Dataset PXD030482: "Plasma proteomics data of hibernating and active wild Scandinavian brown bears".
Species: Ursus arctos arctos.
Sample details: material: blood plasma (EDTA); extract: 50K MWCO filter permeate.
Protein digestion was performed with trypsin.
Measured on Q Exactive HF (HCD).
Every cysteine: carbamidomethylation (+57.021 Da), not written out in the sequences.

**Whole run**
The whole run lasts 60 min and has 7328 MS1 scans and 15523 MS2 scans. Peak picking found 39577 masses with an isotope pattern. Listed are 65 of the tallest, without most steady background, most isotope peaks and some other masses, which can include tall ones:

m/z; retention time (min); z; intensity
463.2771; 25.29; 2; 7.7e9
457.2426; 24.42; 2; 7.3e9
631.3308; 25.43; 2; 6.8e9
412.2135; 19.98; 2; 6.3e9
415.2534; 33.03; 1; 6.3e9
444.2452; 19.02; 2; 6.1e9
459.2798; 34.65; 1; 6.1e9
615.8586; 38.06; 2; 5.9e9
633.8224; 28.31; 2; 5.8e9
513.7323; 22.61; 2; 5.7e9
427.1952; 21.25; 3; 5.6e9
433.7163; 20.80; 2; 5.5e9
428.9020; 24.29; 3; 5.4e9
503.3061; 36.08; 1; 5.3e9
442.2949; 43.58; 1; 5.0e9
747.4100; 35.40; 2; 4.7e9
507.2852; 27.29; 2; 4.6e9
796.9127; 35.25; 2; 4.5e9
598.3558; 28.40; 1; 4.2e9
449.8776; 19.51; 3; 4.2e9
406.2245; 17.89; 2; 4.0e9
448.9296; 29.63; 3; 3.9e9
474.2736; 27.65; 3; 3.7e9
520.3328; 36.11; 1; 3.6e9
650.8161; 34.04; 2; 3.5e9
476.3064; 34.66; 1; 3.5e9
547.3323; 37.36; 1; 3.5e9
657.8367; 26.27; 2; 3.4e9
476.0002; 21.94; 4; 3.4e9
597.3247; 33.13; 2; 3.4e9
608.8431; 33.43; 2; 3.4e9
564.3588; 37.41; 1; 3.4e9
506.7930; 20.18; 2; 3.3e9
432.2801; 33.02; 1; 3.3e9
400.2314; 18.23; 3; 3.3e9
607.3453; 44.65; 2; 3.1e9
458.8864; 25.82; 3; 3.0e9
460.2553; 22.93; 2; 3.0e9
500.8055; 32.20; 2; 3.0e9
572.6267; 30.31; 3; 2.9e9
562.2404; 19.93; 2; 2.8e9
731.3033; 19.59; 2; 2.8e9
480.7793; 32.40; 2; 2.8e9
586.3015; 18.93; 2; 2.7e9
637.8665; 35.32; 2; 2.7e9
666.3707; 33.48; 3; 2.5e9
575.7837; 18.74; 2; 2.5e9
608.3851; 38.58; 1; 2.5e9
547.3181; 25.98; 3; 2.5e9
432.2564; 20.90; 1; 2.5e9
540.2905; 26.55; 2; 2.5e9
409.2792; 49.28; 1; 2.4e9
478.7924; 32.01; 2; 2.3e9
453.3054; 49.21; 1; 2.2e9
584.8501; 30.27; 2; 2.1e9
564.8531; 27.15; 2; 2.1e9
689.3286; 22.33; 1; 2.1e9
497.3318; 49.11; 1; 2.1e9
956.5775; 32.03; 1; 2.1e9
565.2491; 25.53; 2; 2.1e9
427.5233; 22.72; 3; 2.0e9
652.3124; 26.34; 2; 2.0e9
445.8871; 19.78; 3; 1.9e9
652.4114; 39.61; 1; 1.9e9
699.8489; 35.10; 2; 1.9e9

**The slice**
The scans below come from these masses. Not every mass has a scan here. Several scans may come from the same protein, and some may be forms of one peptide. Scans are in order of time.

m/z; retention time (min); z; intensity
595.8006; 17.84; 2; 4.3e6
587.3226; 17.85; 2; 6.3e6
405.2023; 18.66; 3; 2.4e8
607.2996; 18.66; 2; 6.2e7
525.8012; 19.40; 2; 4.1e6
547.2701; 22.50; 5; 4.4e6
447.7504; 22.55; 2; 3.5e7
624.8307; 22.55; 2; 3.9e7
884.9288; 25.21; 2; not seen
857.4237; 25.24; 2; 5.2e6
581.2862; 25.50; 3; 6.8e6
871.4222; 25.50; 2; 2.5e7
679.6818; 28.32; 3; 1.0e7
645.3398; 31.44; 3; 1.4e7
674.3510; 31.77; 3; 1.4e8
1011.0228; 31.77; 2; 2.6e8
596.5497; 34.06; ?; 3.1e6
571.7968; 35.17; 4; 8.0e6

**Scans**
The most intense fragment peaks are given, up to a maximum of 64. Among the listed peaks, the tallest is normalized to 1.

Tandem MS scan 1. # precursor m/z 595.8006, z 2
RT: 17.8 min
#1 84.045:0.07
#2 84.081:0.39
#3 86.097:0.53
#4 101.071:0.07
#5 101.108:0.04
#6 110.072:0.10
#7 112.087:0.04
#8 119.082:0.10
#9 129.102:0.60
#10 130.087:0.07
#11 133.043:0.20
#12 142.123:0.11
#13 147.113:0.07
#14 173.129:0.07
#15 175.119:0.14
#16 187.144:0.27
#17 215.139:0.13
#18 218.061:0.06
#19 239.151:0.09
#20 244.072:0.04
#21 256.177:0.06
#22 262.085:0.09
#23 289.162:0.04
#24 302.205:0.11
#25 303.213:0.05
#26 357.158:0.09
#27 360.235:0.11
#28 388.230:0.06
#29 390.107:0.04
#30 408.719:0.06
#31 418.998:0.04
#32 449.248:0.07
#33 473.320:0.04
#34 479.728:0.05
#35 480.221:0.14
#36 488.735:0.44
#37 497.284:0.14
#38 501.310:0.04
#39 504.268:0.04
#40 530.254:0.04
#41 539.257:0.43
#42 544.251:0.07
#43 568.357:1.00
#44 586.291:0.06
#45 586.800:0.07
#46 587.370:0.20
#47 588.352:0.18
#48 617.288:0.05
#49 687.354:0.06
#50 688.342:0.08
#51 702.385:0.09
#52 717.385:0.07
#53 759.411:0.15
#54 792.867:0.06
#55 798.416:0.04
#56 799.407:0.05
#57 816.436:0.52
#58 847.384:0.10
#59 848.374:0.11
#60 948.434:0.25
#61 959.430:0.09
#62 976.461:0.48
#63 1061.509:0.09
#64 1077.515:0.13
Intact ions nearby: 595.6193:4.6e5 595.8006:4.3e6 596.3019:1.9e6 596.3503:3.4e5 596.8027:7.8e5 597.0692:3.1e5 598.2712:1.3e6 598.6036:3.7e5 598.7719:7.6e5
Labelled peaks: y1 147.113, y2 303.213, y3 360.235, y4 473.320, y5 588.352, y6 702.385, y7 759.411, y8 816.436, y8++ 408.719, y9 976.461, y9++ 488.735, y10 1077.515, y10++ 539.257, b2 215.139, y1-H2O 129.102, y1-NH3 130.087, y8-H2O 798.416, y8-NH3 799.407, y9-NH3 959.430, y9-H2O++ 479.728, y9-NH3++ 480.221, y10-H2O++ 530.254, b3-H2O 357.158, a2 187.144, precursor-H2O++ 586.800, internal CG 218.061, internal TC 262.085, Imm-K-NH3 84.081, Imm-L/I 86.097, Imm-K 101.108, Imm-R-NH3 112.087, Imm-C(cam) 133.043
Peptide: ITCGGNS[Formyl]IGRK
Certainty: 90%
Source protein: Ig-like domain-containing protein (A0A452SX96, Ursus maritimus)

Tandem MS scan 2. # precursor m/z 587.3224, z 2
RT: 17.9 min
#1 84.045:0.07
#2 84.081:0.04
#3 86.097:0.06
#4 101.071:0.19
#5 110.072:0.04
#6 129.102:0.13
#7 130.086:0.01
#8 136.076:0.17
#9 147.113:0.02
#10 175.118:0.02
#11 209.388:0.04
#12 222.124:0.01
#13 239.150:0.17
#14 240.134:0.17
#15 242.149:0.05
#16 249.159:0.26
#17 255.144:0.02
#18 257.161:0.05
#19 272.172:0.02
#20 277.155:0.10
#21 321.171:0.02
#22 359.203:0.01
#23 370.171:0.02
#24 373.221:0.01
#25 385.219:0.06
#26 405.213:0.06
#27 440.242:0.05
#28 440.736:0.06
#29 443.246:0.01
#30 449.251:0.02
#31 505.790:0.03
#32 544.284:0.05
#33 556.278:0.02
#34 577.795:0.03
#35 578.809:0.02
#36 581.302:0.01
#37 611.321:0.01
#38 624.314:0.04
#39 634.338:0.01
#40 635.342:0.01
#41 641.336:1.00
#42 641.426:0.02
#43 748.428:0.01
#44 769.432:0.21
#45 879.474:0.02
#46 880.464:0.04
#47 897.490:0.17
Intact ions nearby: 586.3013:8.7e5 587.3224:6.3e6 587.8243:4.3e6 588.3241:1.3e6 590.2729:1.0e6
Labelled peaks: y1 175.118, y2 272.172, y3 359.203, y5 544.284, y6 641.336, y6++ 321.171, y7 769.432, y7++ 385.219, y8 897.490, y8++ 449.251, y9++ 505.790, b2 277.155, b3 405.213, y2-NH3 255.144, y6-NH3 624.314, y8-H2O 879.474, y8-NH3 880.464, y8-H2O++ 440.242, y8-NH3++ 440.736, a2 249.159, precursor-NH3++ 578.809, internal LQ 242.149, internal QK 257.161, internal PGQS 370.171, Imm-Q-NH3 84.045, Imm-K-NH3 84.081, Imm-L/I 86.097, Imm-Q 101.071, Imm-Y 136.076
Peptide: YLQKPGQSPR
Certainty: 99%
Source protein: Ig-like domain-containing protein (A0A452SP17, Ursus americanus)

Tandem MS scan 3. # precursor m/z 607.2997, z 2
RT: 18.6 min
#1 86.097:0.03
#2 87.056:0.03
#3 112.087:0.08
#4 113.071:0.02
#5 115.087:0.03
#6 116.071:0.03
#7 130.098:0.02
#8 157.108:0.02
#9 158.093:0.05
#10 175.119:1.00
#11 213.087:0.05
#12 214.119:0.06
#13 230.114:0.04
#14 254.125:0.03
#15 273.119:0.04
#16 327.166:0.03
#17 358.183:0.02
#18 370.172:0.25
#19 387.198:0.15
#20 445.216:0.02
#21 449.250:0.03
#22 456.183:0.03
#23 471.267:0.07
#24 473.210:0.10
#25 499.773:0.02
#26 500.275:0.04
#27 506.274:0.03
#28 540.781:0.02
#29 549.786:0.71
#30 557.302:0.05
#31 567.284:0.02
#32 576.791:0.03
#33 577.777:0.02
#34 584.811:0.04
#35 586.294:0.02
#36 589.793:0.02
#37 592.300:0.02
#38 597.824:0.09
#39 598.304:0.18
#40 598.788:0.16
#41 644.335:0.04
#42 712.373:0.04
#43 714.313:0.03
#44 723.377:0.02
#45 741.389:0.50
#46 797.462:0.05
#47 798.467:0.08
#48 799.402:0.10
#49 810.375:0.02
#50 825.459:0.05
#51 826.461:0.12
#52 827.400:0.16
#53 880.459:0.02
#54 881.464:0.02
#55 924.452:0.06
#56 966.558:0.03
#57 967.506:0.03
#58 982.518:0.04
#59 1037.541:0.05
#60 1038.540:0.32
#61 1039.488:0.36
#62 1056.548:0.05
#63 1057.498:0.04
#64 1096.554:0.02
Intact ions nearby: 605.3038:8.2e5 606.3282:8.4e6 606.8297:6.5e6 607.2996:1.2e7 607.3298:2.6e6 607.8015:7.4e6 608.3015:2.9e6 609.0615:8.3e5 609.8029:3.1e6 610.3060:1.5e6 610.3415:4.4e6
Labelled peaks: y1 175.119, y3 387.198, y5 557.302, y6 644.335, y7 741.389, y8++ 449.250, y9++ 506.274, y10++ 549.786, b4 473.210, b7 714.313, b8 827.400, b9 924.452, b10 1039.488, y1-H2O 157.108, y1-NH3 158.093, y2-NH3 273.119, y3-NH3 370.172, y7-H2O 723.377, y8-NH3 880.459, y10-H2O++ 540.781, b4-NH3 456.183, b8-NH3 810.375, a4 445.216, a8 799.402, precursor-NH3++ 598.788, internal PD 213.087, internal SNR 358.183, Imm-L/I 86.097, Imm-N 87.056, Imm-R-NH3 112.087, y8-NH3 13C 881.464
Peptide: DSNRPSGIPDR
Certainty: 99%
Source protein: Ig-like domain-containing protein (A0A452QLV6, Ursus americanus)

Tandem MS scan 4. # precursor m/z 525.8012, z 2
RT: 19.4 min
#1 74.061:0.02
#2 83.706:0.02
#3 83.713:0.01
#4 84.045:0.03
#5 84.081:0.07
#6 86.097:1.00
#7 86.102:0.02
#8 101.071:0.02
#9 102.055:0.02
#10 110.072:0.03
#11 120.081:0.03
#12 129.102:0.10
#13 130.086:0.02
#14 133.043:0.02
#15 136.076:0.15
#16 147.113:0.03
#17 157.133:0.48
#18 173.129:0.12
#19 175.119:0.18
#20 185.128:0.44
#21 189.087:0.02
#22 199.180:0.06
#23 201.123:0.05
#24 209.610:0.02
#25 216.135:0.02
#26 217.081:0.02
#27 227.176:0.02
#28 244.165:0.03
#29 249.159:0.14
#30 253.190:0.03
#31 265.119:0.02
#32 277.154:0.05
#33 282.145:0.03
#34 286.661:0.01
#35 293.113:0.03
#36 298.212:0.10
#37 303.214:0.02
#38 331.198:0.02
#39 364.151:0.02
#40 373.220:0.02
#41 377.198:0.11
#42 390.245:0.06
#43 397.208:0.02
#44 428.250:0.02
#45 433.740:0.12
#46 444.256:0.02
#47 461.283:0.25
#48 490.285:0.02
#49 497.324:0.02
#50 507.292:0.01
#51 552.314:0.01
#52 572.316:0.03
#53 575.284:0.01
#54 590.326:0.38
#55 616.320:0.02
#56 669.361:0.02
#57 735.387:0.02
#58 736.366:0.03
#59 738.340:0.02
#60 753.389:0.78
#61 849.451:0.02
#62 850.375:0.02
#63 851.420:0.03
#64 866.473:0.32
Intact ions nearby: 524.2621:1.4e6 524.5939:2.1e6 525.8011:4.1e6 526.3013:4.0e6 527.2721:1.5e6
Labelled peaks: y1 175.119, y2 303.214, y3 390.245, y6 753.389, y6++ 377.198, y7 866.473, y7++ 433.740, y8++ 490.285, b2 185.128, b3 298.212, y3-NH3 373.220, y4-NH3 444.256, y5-H2O++ 286.661, y6-NH3 736.366, y7-NH3 849.451, a2 157.133, internal LI-CO 199.180, internal SK 216.135, internal LI 227.176, internal IY-CO 249.159, internal YE-CO 265.119, internal IY 277.154, internal YE 293.113, internal YEA 364.151, Imm-E-H2O 84.045, Imm-K-NH3 84.081, Imm-L/I 86.097, Imm-E 102.055, Imm-Y 136.076
Peptide: ALIYEASKR
Certainty: 99%
Source protein: Ig-like domain-containing protein (A0A452SP17, Ursus americanus)

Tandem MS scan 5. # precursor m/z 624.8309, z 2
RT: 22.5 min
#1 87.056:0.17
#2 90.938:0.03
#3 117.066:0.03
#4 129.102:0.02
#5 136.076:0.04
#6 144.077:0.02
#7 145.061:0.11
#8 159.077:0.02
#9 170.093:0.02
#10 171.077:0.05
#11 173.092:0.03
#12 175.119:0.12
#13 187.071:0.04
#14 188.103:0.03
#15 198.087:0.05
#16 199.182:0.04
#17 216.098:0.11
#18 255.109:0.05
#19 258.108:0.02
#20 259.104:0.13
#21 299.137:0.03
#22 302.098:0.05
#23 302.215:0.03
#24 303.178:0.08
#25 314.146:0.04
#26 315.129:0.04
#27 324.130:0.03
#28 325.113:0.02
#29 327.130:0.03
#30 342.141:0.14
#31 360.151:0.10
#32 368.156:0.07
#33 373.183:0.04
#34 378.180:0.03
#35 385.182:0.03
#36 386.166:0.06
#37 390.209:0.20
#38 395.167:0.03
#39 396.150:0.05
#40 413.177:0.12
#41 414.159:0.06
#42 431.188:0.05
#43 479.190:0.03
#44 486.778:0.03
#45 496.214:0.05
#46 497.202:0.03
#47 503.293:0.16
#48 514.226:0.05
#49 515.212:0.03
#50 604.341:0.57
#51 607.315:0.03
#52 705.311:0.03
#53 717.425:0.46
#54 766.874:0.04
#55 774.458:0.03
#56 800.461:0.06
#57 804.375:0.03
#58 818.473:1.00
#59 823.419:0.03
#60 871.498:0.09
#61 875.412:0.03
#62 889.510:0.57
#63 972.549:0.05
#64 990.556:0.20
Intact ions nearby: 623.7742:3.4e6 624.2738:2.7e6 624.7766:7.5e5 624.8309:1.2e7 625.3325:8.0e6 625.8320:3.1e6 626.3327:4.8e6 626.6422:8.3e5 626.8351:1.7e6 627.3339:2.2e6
Labelled peaks: y1 175.119, y3 303.178, y4 390.209, y5 503.293, y6 604.341, y7 717.425, y8 818.473, y9 889.510, y10 990.556, b2 145.061, b3 259.104, b4 360.151, b5 431.188, y4-NH3 373.183, y8-H2O 800.461, y9-H2O 871.498, y10-H2O 972.549, y10-H2O++ 486.778, b4-H2O 342.141, b5-H2O 413.177, b5-NH3 414.159, b6-H2O 514.226, b6-NH3 515.212, a2 117.066, internal TA 173.092, internal NT-CO 188.103, internal NT-H2O 198.087, internal NT 216.098, Imm-N 87.056
Peptide: SGNTATLTISGAR
Certainty: 99%
Source protein: Ig-like domain-containing protein (A0A452QLV6, Ursus americanus)

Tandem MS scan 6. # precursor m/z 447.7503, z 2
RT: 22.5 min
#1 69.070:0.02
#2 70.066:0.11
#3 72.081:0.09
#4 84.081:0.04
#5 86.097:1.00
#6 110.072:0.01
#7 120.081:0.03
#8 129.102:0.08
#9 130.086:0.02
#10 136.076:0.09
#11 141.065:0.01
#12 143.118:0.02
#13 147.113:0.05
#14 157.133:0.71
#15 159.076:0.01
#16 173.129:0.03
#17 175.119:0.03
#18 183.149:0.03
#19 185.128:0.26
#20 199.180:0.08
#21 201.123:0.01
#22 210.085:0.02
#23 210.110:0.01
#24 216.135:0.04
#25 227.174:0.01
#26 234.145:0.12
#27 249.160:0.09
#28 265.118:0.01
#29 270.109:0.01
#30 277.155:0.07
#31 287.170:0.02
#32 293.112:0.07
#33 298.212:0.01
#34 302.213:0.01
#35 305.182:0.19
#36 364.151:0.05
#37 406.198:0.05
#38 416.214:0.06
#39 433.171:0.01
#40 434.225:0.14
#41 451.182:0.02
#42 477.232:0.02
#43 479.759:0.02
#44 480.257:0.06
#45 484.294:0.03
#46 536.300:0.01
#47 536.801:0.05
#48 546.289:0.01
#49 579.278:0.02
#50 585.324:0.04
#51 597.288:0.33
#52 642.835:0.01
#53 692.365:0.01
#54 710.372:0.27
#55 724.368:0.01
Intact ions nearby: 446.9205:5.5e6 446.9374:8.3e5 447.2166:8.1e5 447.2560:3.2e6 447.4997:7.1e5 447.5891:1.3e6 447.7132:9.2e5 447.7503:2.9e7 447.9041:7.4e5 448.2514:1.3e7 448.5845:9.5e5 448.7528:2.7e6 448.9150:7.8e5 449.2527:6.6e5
Against scan 4, the neutral mass is about 156.10 Da lighter. The peaks in common include scan 4's b2 and b3. Moved by the same mass: that scan's y2 to 147.113 (y1 here), y3 to 234.145 (y2 here), y6 to 597.288 (y5 here), y7 to 710.372 (y6 here).
Labelled peaks: y1 147.113, y2 234.145, y3 305.182, y4 434.225, y5 597.288, y6 710.372, b2 185.128, b3 298.212, y1-H2O 129.102, y1-NH3 130.086, y2-H2O 216.135, y3-H2O 287.170, y4-H2O 416.214, y5-H2O 579.278, y6-H2O 692.365, a2 157.133, internal AS-H2O 141.065, internal AS 159.076, internal LI-CO 199.180, internal LI 227.174, internal IY-CO 249.160, internal YE-CO 265.118, internal IY 277.155, internal YE 293.112, internal YEA 364.151, internal IYE 406.198, internal YEAS 451.182, internal IYEA 477.232, Imm-K-NH3 84.081, Imm-L/I 86.097, Imm-Y 136.076
Peptide: ALIYEASK
Certainty: 99%
Source protein: Ig-like domain-containing protein (A0A452SP17, Ursus americanus)

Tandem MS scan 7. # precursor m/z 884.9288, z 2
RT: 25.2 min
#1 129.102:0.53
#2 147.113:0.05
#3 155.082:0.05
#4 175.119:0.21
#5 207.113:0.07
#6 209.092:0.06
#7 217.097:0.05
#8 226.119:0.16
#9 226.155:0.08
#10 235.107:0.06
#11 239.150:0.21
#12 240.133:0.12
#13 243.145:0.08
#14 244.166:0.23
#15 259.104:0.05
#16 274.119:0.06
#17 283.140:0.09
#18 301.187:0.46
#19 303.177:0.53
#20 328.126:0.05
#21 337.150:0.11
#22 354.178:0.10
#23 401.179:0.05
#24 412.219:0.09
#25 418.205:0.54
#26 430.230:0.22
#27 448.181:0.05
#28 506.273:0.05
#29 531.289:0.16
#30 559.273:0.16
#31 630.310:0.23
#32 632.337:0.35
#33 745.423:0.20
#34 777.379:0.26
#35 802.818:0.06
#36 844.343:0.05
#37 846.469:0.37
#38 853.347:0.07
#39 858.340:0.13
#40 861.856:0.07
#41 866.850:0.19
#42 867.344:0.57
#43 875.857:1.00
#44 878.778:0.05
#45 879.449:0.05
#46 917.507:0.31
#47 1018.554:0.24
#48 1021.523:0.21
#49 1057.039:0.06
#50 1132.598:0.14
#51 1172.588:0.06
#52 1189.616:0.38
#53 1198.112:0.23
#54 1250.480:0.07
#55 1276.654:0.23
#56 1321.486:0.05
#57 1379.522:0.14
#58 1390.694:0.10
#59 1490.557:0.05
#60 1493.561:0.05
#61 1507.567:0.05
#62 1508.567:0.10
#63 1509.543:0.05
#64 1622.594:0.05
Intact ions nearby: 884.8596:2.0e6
Labelled peaks: y1 175.119, y3 303.177, y4 418.205, y5 531.289, y6 632.337, y7 745.423, y8 846.469, y9 917.507, y10 1018.554, y11 1132.598, y12 1189.616, y13 1276.654, y14 1390.694, b2 235.107, y4-NH3 401.179, y12-NH3 1172.588, y13-NH3++ 630.310, b2-H2O 217.097, b3-H2O 274.119, a2 207.113, internal GSN 259.104
Peptide: FSGSNSGNTATLTIS[Formyl]GAR
Certainty: 90%
Source protein: Ig-like domain-containing protein (A0A452QLV6, Ursus americanus)

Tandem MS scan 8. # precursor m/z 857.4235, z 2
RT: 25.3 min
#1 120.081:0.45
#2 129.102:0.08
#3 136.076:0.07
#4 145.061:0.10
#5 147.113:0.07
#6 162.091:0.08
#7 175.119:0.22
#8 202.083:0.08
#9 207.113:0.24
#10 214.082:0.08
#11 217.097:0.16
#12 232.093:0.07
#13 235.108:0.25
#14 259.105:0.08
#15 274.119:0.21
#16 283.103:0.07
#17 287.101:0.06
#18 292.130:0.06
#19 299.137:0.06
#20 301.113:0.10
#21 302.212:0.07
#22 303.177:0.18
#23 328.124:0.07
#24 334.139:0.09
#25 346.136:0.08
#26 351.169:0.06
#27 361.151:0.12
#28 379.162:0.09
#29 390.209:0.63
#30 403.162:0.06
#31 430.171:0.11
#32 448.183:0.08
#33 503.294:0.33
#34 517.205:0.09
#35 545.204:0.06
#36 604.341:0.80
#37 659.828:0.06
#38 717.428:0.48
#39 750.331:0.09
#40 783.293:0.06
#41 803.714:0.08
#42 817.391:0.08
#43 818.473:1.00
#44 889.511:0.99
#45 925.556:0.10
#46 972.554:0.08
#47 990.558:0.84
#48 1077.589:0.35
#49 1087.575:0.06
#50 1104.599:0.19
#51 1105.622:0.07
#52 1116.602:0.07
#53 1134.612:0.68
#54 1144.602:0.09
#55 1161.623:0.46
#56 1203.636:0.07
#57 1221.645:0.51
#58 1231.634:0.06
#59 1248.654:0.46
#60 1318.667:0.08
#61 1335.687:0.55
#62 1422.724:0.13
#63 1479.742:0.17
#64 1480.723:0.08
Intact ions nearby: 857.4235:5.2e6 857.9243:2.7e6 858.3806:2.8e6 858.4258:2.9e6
Against scan 5, this peptide measures about 465.19 Da heavier. Recurring here: that scan's y3, y4, y5, y6, y7, y8, y9 and y10.
Labelled peaks: y1 175.119, y3 303.177, y4 390.209, y5 503.294, y6 604.341, y7 717.428, y8 818.473, y9 889.511, y10 990.558, y11 1104.599, y12 1161.623, y13 1248.654, y14 1335.687, y15 1422.724, y16 1479.742, b2 235.108, b3 292.130, b4 379.162, y10-H2O 972.554, y11-NH3 1087.575, y12-NH3 1144.602, y13-NH3 1231.634, y14-NH3 1318.667, y14-NH3++ 659.828, b2-H2O 217.097, b3-H2O 274.119, b4-H2O 361.151, b5-H2O 448.183, a2 207.113, a4 351.169, internal SG 145.061, internal SGS-H2O 214.082, internal SGS 232.093, internal SGN 259.105, internal SSGN 346.136, Imm-F 120.081
Peptide: FSGSSSGNTATLTISGAR
Certainty: 99%
Source protein: Ig-like domain-containing protein (A0A452SX96, Ursus maritimus)

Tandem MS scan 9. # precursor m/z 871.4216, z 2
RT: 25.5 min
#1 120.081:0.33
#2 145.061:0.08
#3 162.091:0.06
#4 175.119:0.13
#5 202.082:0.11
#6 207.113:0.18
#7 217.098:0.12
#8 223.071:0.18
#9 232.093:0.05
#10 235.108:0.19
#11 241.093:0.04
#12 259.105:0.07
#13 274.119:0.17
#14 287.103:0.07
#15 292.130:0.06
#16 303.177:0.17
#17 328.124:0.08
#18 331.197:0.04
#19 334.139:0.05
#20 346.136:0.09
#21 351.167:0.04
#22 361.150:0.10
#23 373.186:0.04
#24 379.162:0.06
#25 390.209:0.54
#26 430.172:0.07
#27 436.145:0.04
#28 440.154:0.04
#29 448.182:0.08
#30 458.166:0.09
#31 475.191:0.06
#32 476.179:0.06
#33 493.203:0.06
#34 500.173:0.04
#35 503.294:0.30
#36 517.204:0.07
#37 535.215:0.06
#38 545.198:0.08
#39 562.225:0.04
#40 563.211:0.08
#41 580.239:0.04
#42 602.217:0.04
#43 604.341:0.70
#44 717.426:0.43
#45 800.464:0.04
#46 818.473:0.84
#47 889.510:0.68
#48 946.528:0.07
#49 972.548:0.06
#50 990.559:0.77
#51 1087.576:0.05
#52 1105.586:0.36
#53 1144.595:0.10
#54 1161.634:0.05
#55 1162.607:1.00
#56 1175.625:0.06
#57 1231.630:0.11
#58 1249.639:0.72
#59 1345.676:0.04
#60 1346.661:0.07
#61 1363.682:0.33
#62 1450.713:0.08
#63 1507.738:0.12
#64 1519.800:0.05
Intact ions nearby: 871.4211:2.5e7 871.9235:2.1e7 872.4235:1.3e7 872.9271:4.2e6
Against scan 7, the neutral mass is about 27.01 Da lighter. Shared peaks include that scan's b2, y1 and y3. Shifted by that mass: scan 7's y11 to 1105.586, y12 to 1162.607, y13 to 1249.639, y14 to 1363.682.
Labelled peaks: y1 175.119, y3 303.177, y4 390.209, y5 503.294, y6 604.341, y7 717.426, y8 818.473, y9 889.510, y10 990.559, y11 1105.586, y12 1162.607, y13 1249.639, y14 1363.682, y15 1450.713, y16 1507.738, b2 235.108, b3 292.130, b4 379.162, b5 493.203, b6 580.239, y4-NH3 373.186, y8-H2O 800.464, y10-H2O 972.548, y11-H2O 1087.576, y12-H2O 1144.595, y13-H2O 1231.630, y14-H2O 1345.676, y14-NH3 1346.661, b2-H2O 217.098, b3-H2O 274.119, b4-H2O 361.150, b5-H2O 475.191, b5-NH3 476.179, b6-H2O 562.225, b6-NH3 563.211, a2 207.113, a4 351.167, internal SG 145.061, internal SN 202.082, internal SGS 232.093, internal GSN-H2O 241.093, internal GSN 259.105, internal SGSN 346.136, Imm-F 120.081
Peptide: FSGSNSGN[Deamidated]TATLTISGAR
Certainty: 99%
Source protein: Ig-like domain-containing protein (A0A452QLV6, Ursus americanus)

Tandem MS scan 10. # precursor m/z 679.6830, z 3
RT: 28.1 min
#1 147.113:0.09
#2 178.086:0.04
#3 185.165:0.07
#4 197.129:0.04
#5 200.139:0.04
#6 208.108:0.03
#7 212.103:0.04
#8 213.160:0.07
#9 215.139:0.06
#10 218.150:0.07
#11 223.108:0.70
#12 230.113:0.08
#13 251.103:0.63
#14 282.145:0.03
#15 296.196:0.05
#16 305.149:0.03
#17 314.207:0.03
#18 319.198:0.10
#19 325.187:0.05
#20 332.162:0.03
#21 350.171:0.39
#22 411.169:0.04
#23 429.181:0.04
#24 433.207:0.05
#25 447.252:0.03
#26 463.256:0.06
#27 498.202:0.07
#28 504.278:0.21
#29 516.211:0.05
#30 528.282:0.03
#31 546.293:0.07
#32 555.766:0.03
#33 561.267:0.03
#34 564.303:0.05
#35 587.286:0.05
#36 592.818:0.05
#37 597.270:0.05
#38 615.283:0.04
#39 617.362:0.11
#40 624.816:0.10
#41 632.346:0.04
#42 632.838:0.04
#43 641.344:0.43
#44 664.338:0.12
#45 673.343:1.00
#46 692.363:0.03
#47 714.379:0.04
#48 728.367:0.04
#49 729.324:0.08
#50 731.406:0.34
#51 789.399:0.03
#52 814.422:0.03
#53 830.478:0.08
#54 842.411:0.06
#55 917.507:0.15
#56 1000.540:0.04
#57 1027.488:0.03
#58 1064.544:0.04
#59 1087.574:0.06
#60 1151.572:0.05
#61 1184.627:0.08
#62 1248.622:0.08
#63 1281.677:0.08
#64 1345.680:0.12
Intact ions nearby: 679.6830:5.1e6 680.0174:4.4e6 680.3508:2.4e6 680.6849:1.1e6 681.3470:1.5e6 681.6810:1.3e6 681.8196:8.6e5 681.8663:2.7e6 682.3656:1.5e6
Labelled peaks: y1 147.113, y2 218.150, y3 319.198, y4 447.252, y5 504.278, y6 617.362, y7 731.406, y8 830.478, y9 917.507, y10 1064.544, y11 1151.572, y12 1248.622, y12++ 624.816, y13 1345.680, y13++ 673.343, b2 251.103, b3 350.171, b4 463.256, b5 564.303, b6 692.363, y2-H2O 200.139, y7-NH3 714.379, y10-CH4SO 1000.540, y11-CH4SO 1087.574, y12-CH4SO 1184.627, y12-CH4SO++ 592.818, y13-CH4SO 1281.677, y13-CH4SO++ 641.344, y13-H2O++ 664.338, y14-H2O++ 728.367, b3-H2O 332.162, b5-H2O 546.293, a2 223.108, internal VL-CO 185.165, internal LT-H2O 197.129, internal TQ-H2O 212.103, internal VL 213.160, internal LT 215.139, internal TQ 230.113, internal PPS 282.145, internal VLT-H2O 296.196, internal VLT 314.207, internal PPSM[Oxidation] 429.181, internal PPSM[Oxidation]S 516.211, internal PPSM[Oxidation]SV 615.283
Peptide: SYVLTQPPSM[Oxidation]SVNLGQTAK
Certainty: 99%
Source protein: Ig-like domain-containing protein (A0A452QLV6, Ursus americanus)

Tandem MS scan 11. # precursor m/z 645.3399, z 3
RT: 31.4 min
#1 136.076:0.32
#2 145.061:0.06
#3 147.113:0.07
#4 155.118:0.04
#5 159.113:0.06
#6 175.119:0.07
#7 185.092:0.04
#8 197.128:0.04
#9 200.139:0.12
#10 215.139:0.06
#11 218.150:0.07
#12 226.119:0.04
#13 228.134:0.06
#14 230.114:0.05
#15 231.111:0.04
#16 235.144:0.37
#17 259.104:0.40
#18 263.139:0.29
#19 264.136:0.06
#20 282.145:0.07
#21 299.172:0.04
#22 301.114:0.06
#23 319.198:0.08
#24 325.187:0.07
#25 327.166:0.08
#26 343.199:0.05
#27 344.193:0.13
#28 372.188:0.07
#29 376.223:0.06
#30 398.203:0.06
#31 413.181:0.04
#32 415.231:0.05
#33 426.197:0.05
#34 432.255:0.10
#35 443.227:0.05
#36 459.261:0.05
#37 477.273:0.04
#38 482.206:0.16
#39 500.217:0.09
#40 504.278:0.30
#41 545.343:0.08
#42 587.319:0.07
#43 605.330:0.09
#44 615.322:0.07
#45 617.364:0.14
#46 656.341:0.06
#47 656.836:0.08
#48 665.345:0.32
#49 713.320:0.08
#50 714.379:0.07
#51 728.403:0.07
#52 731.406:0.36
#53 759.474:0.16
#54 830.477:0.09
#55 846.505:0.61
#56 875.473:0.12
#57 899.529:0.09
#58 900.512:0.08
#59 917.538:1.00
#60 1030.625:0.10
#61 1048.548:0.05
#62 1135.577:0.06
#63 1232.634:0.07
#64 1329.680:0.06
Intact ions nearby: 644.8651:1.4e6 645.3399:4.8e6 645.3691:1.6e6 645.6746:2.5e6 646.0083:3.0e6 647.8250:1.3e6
Compared with scan 10, the neutral mass is about 103.03 Da lighter. Recurring here: that scan's y1, y2, y3, y5, y6, y7 and y8. Shifted by that mass: that scan's y11 to 1048.548 (y10 here).
Labelled peaks: y1 147.113, y2 218.150, y3 319.198, y5 504.278, y6 617.364, y7 731.406, y8 830.477, y9++ 459.261, y10 1048.548, y11 1135.577, y12 1232.634, y13 1329.680, y13++ 665.345, b2 263.139, b3 376.223, b4 477.273, b5 605.330, y2-H2O 200.139, y7-NH3 714.379, y13-H2O++ 656.341, y13-NH3++ 656.836, b5-H2O 587.319, a2 235.144, internal PPS-H2O 264.136, internal PPS 282.145, internal LGQ 299.172, internal LTQ-H2O 325.187, internal TQP 327.166, internal LTQ 343.199, internal PPSMS 500.217, Imm-Y 136.076
Peptide: YVLTQPPSMSVNLGQTAK
Certainty: 99%
Source protein: Ig-like domain-containing protein (A0A452QLV6, Ursus americanus)

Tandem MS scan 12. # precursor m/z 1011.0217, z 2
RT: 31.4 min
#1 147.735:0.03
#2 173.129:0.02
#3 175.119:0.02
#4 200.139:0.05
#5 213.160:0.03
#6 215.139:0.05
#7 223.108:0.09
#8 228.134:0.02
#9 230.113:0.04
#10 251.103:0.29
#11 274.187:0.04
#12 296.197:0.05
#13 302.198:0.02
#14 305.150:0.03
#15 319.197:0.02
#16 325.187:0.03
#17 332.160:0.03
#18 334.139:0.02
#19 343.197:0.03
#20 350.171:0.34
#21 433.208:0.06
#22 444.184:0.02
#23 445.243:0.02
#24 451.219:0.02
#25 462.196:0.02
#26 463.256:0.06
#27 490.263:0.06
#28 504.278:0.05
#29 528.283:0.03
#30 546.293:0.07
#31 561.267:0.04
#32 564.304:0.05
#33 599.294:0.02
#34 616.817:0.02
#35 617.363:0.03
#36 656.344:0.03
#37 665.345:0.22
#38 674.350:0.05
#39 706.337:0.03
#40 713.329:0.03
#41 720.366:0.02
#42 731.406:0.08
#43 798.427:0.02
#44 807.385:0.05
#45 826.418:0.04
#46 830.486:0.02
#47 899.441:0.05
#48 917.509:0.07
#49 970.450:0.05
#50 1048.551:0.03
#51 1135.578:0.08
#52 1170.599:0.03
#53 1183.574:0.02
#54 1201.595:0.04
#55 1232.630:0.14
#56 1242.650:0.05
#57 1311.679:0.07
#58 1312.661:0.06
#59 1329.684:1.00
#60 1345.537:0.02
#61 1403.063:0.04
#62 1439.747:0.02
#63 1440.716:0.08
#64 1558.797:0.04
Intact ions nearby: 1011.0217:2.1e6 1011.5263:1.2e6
Against scan 10, the neutral mass is about 16.00 Da lighter. Shared peaks include scan 10's b3, b4, b5, y3, y5, y6, y7 and y9. Shifted by that mass, divided by the ion's charge: scan 10's y10 to 1048.551, y11 to 1135.578, y12 to 1232.630, y12++ to 616.817, y13 to 1329.684.
Labelled peaks: y3 319.197, y5 504.278, y6 617.363, y7 731.406, y9 917.509, y10 1048.551, y11 1135.578, y12 1232.630, y12++ 616.817, y13 1329.684, y13++ 665.345, y15 1558.797, b2 251.103, b3 350.171, b4 463.256, b5 564.304, y2-H2O 200.139, y13-H2O 1311.679, y13-NH3 1312.661, y13-H2O++ 656.344, y14-NH3 1440.716, y14-H2O++ 720.366, b3-H2O 332.160, b4-H2O 445.243, b5-H2O 546.293, b6-H2O 674.350, a2 223.108, internal VL 213.160, internal LT 215.139, internal NL 228.134, internal TQ 230.113, internal LTQ-H2O 325.187, internal LTQ 343.197
Peptide: SYVLTQPPSMSVNLGQTAK
Certainty: 99%
Source protein: Ig-like domain-containing protein (A0A452QLV6, Ursus americanus)

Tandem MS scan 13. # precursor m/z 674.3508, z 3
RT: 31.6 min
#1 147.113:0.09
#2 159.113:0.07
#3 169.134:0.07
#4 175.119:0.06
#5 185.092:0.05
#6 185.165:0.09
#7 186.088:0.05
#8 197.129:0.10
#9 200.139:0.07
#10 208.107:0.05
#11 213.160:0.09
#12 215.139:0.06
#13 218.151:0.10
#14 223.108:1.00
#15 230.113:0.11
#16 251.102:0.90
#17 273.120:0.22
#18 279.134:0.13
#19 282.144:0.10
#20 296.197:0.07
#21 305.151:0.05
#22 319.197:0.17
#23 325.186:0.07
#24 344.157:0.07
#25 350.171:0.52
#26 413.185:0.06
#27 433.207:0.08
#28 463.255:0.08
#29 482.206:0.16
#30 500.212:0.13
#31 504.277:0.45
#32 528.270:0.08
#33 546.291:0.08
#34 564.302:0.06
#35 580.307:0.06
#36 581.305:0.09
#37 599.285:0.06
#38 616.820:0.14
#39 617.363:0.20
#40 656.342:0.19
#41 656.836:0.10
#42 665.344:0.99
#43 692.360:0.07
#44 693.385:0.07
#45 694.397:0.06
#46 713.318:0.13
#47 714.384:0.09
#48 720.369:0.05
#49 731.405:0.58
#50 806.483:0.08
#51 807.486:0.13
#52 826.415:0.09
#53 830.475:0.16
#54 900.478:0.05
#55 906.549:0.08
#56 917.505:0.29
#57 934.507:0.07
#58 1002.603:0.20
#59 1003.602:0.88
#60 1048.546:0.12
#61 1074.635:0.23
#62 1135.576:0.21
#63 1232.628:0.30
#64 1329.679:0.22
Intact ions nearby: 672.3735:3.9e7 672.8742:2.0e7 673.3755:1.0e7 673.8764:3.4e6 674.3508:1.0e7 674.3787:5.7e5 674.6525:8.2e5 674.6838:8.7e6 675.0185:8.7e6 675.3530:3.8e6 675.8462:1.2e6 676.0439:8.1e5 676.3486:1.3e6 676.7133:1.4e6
The same neutral mass as scan 12, at another charge and at about the same time. The peaks in common include that scan's y7, y9, y10, y11, y12, y12++, y13 and y13++.
Labelled peaks: y1 147.113, y2 218.151, y3 319.197, y5 504.277, y6 617.363, y7 731.405, y8 830.475, y9 917.505, y10 1048.546, y11 1135.576, y12 1232.628, y12++ 616.820, y13 1329.679, y13++ 665.344, b2 251.102, b3 350.171, b4 463.255, b5 564.302, b6 692.360, y2-H2O 200.139, y7-NH3 714.384, y9-NH3 900.478, y13-H2O++ 656.342, y13-NH3++ 656.836, y14-H2O++ 720.369, b5-H2O 546.291, a2 223.108, internal PS 185.092, internal VL-CO 185.165, internal GQ 186.088, internal LT-H2O 197.129, internal VL 213.160, internal LT 215.139, internal TQ 230.113, internal PPS 282.144, internal PPSM 413.185, internal PPSMSV 599.285
Peptide: SYVLTQPPSMSVNLGQTAK
Certainty: 99%
Source protein: Ig-like domain-containing protein (A0A452QLV6, Ursus americanus)

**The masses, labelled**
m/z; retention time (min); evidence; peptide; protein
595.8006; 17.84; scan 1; ITCGGNS[Formyl]IGRK; Ig-like domain-containing protein (A0A452SX96)
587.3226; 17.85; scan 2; YLQKPGQSPR; Ig-like domain-containing protein (A0A452SP17)
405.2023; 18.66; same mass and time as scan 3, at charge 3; DSNRPSGIPDR; Ig-like domain-containing protein (A0A452QLV6)
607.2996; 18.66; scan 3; DSNRPSGIPDR; Ig-like domain-containing protein (A0A452QLV6)
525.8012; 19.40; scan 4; ALIYEASKR; Ig-like domain-containing protein (A0A452SP17)
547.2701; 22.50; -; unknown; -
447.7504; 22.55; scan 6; ALIYEASK; Ig-like domain-containing protein (A0A452SP17)
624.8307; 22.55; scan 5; SGNTATLTISGAR; Ig-like domain-containing protein (A0A452QLV6)
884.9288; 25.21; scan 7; FSGSNSGNTATLTIS[Formyl]GAR; Ig-like domain-containing protein (A0A452QLV6)
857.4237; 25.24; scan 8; FSGSSSGNTATLTISGAR; Ig-like domain-containing protein (A0A452SX96)
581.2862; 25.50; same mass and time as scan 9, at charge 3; FSGSNSGN[Deamidated]TATLTISGAR; Ig-like domain-containing protein (A0A452QLV6)
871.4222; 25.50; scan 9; FSGSNSGN[Deamidated]TATLTISGAR; Ig-like domain-containing protein (A0A452QLV6)
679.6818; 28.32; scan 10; SYVLTQPPSM[Oxidation]SVNLGQTAK; Ig-like domain-containing protein (A0A452QLV6)
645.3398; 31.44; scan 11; YVLTQPPSMSVNLGQTAK; Ig-like domain-containing protein (A0A452QLV6)
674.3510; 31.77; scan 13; SYVLTQPPSMSVNLGQTAK; Ig-like domain-containing protein (A0A452QLV6)
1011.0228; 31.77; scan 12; SYVLTQPPSMSVNLGQTAK; Ig-like domain-containing protein (A0A452QLV6)
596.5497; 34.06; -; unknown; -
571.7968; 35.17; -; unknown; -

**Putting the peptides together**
- Scans 1 and 8: 2 peptides of Ig-like domain-containing protein (A0A452SX96, Ursus maritimus). These scans cover residues 39-49 and 80-97 of its 147 residues.
- Scans 2, 4 and 6: 3 peptides of Ig-like domain-containing protein (A0A452SP17, Ursus americanus). These scans cover residues 38-56 of its 145 residues.
- Scans 3, 5, 7, 9, 10, 11, 12 and 13: 5 peptides of Ig-like domain-containing protein (A0A452QLV6, Ursus americanus). These scans cover residues 3-21 and 52-80 of its 106 residues.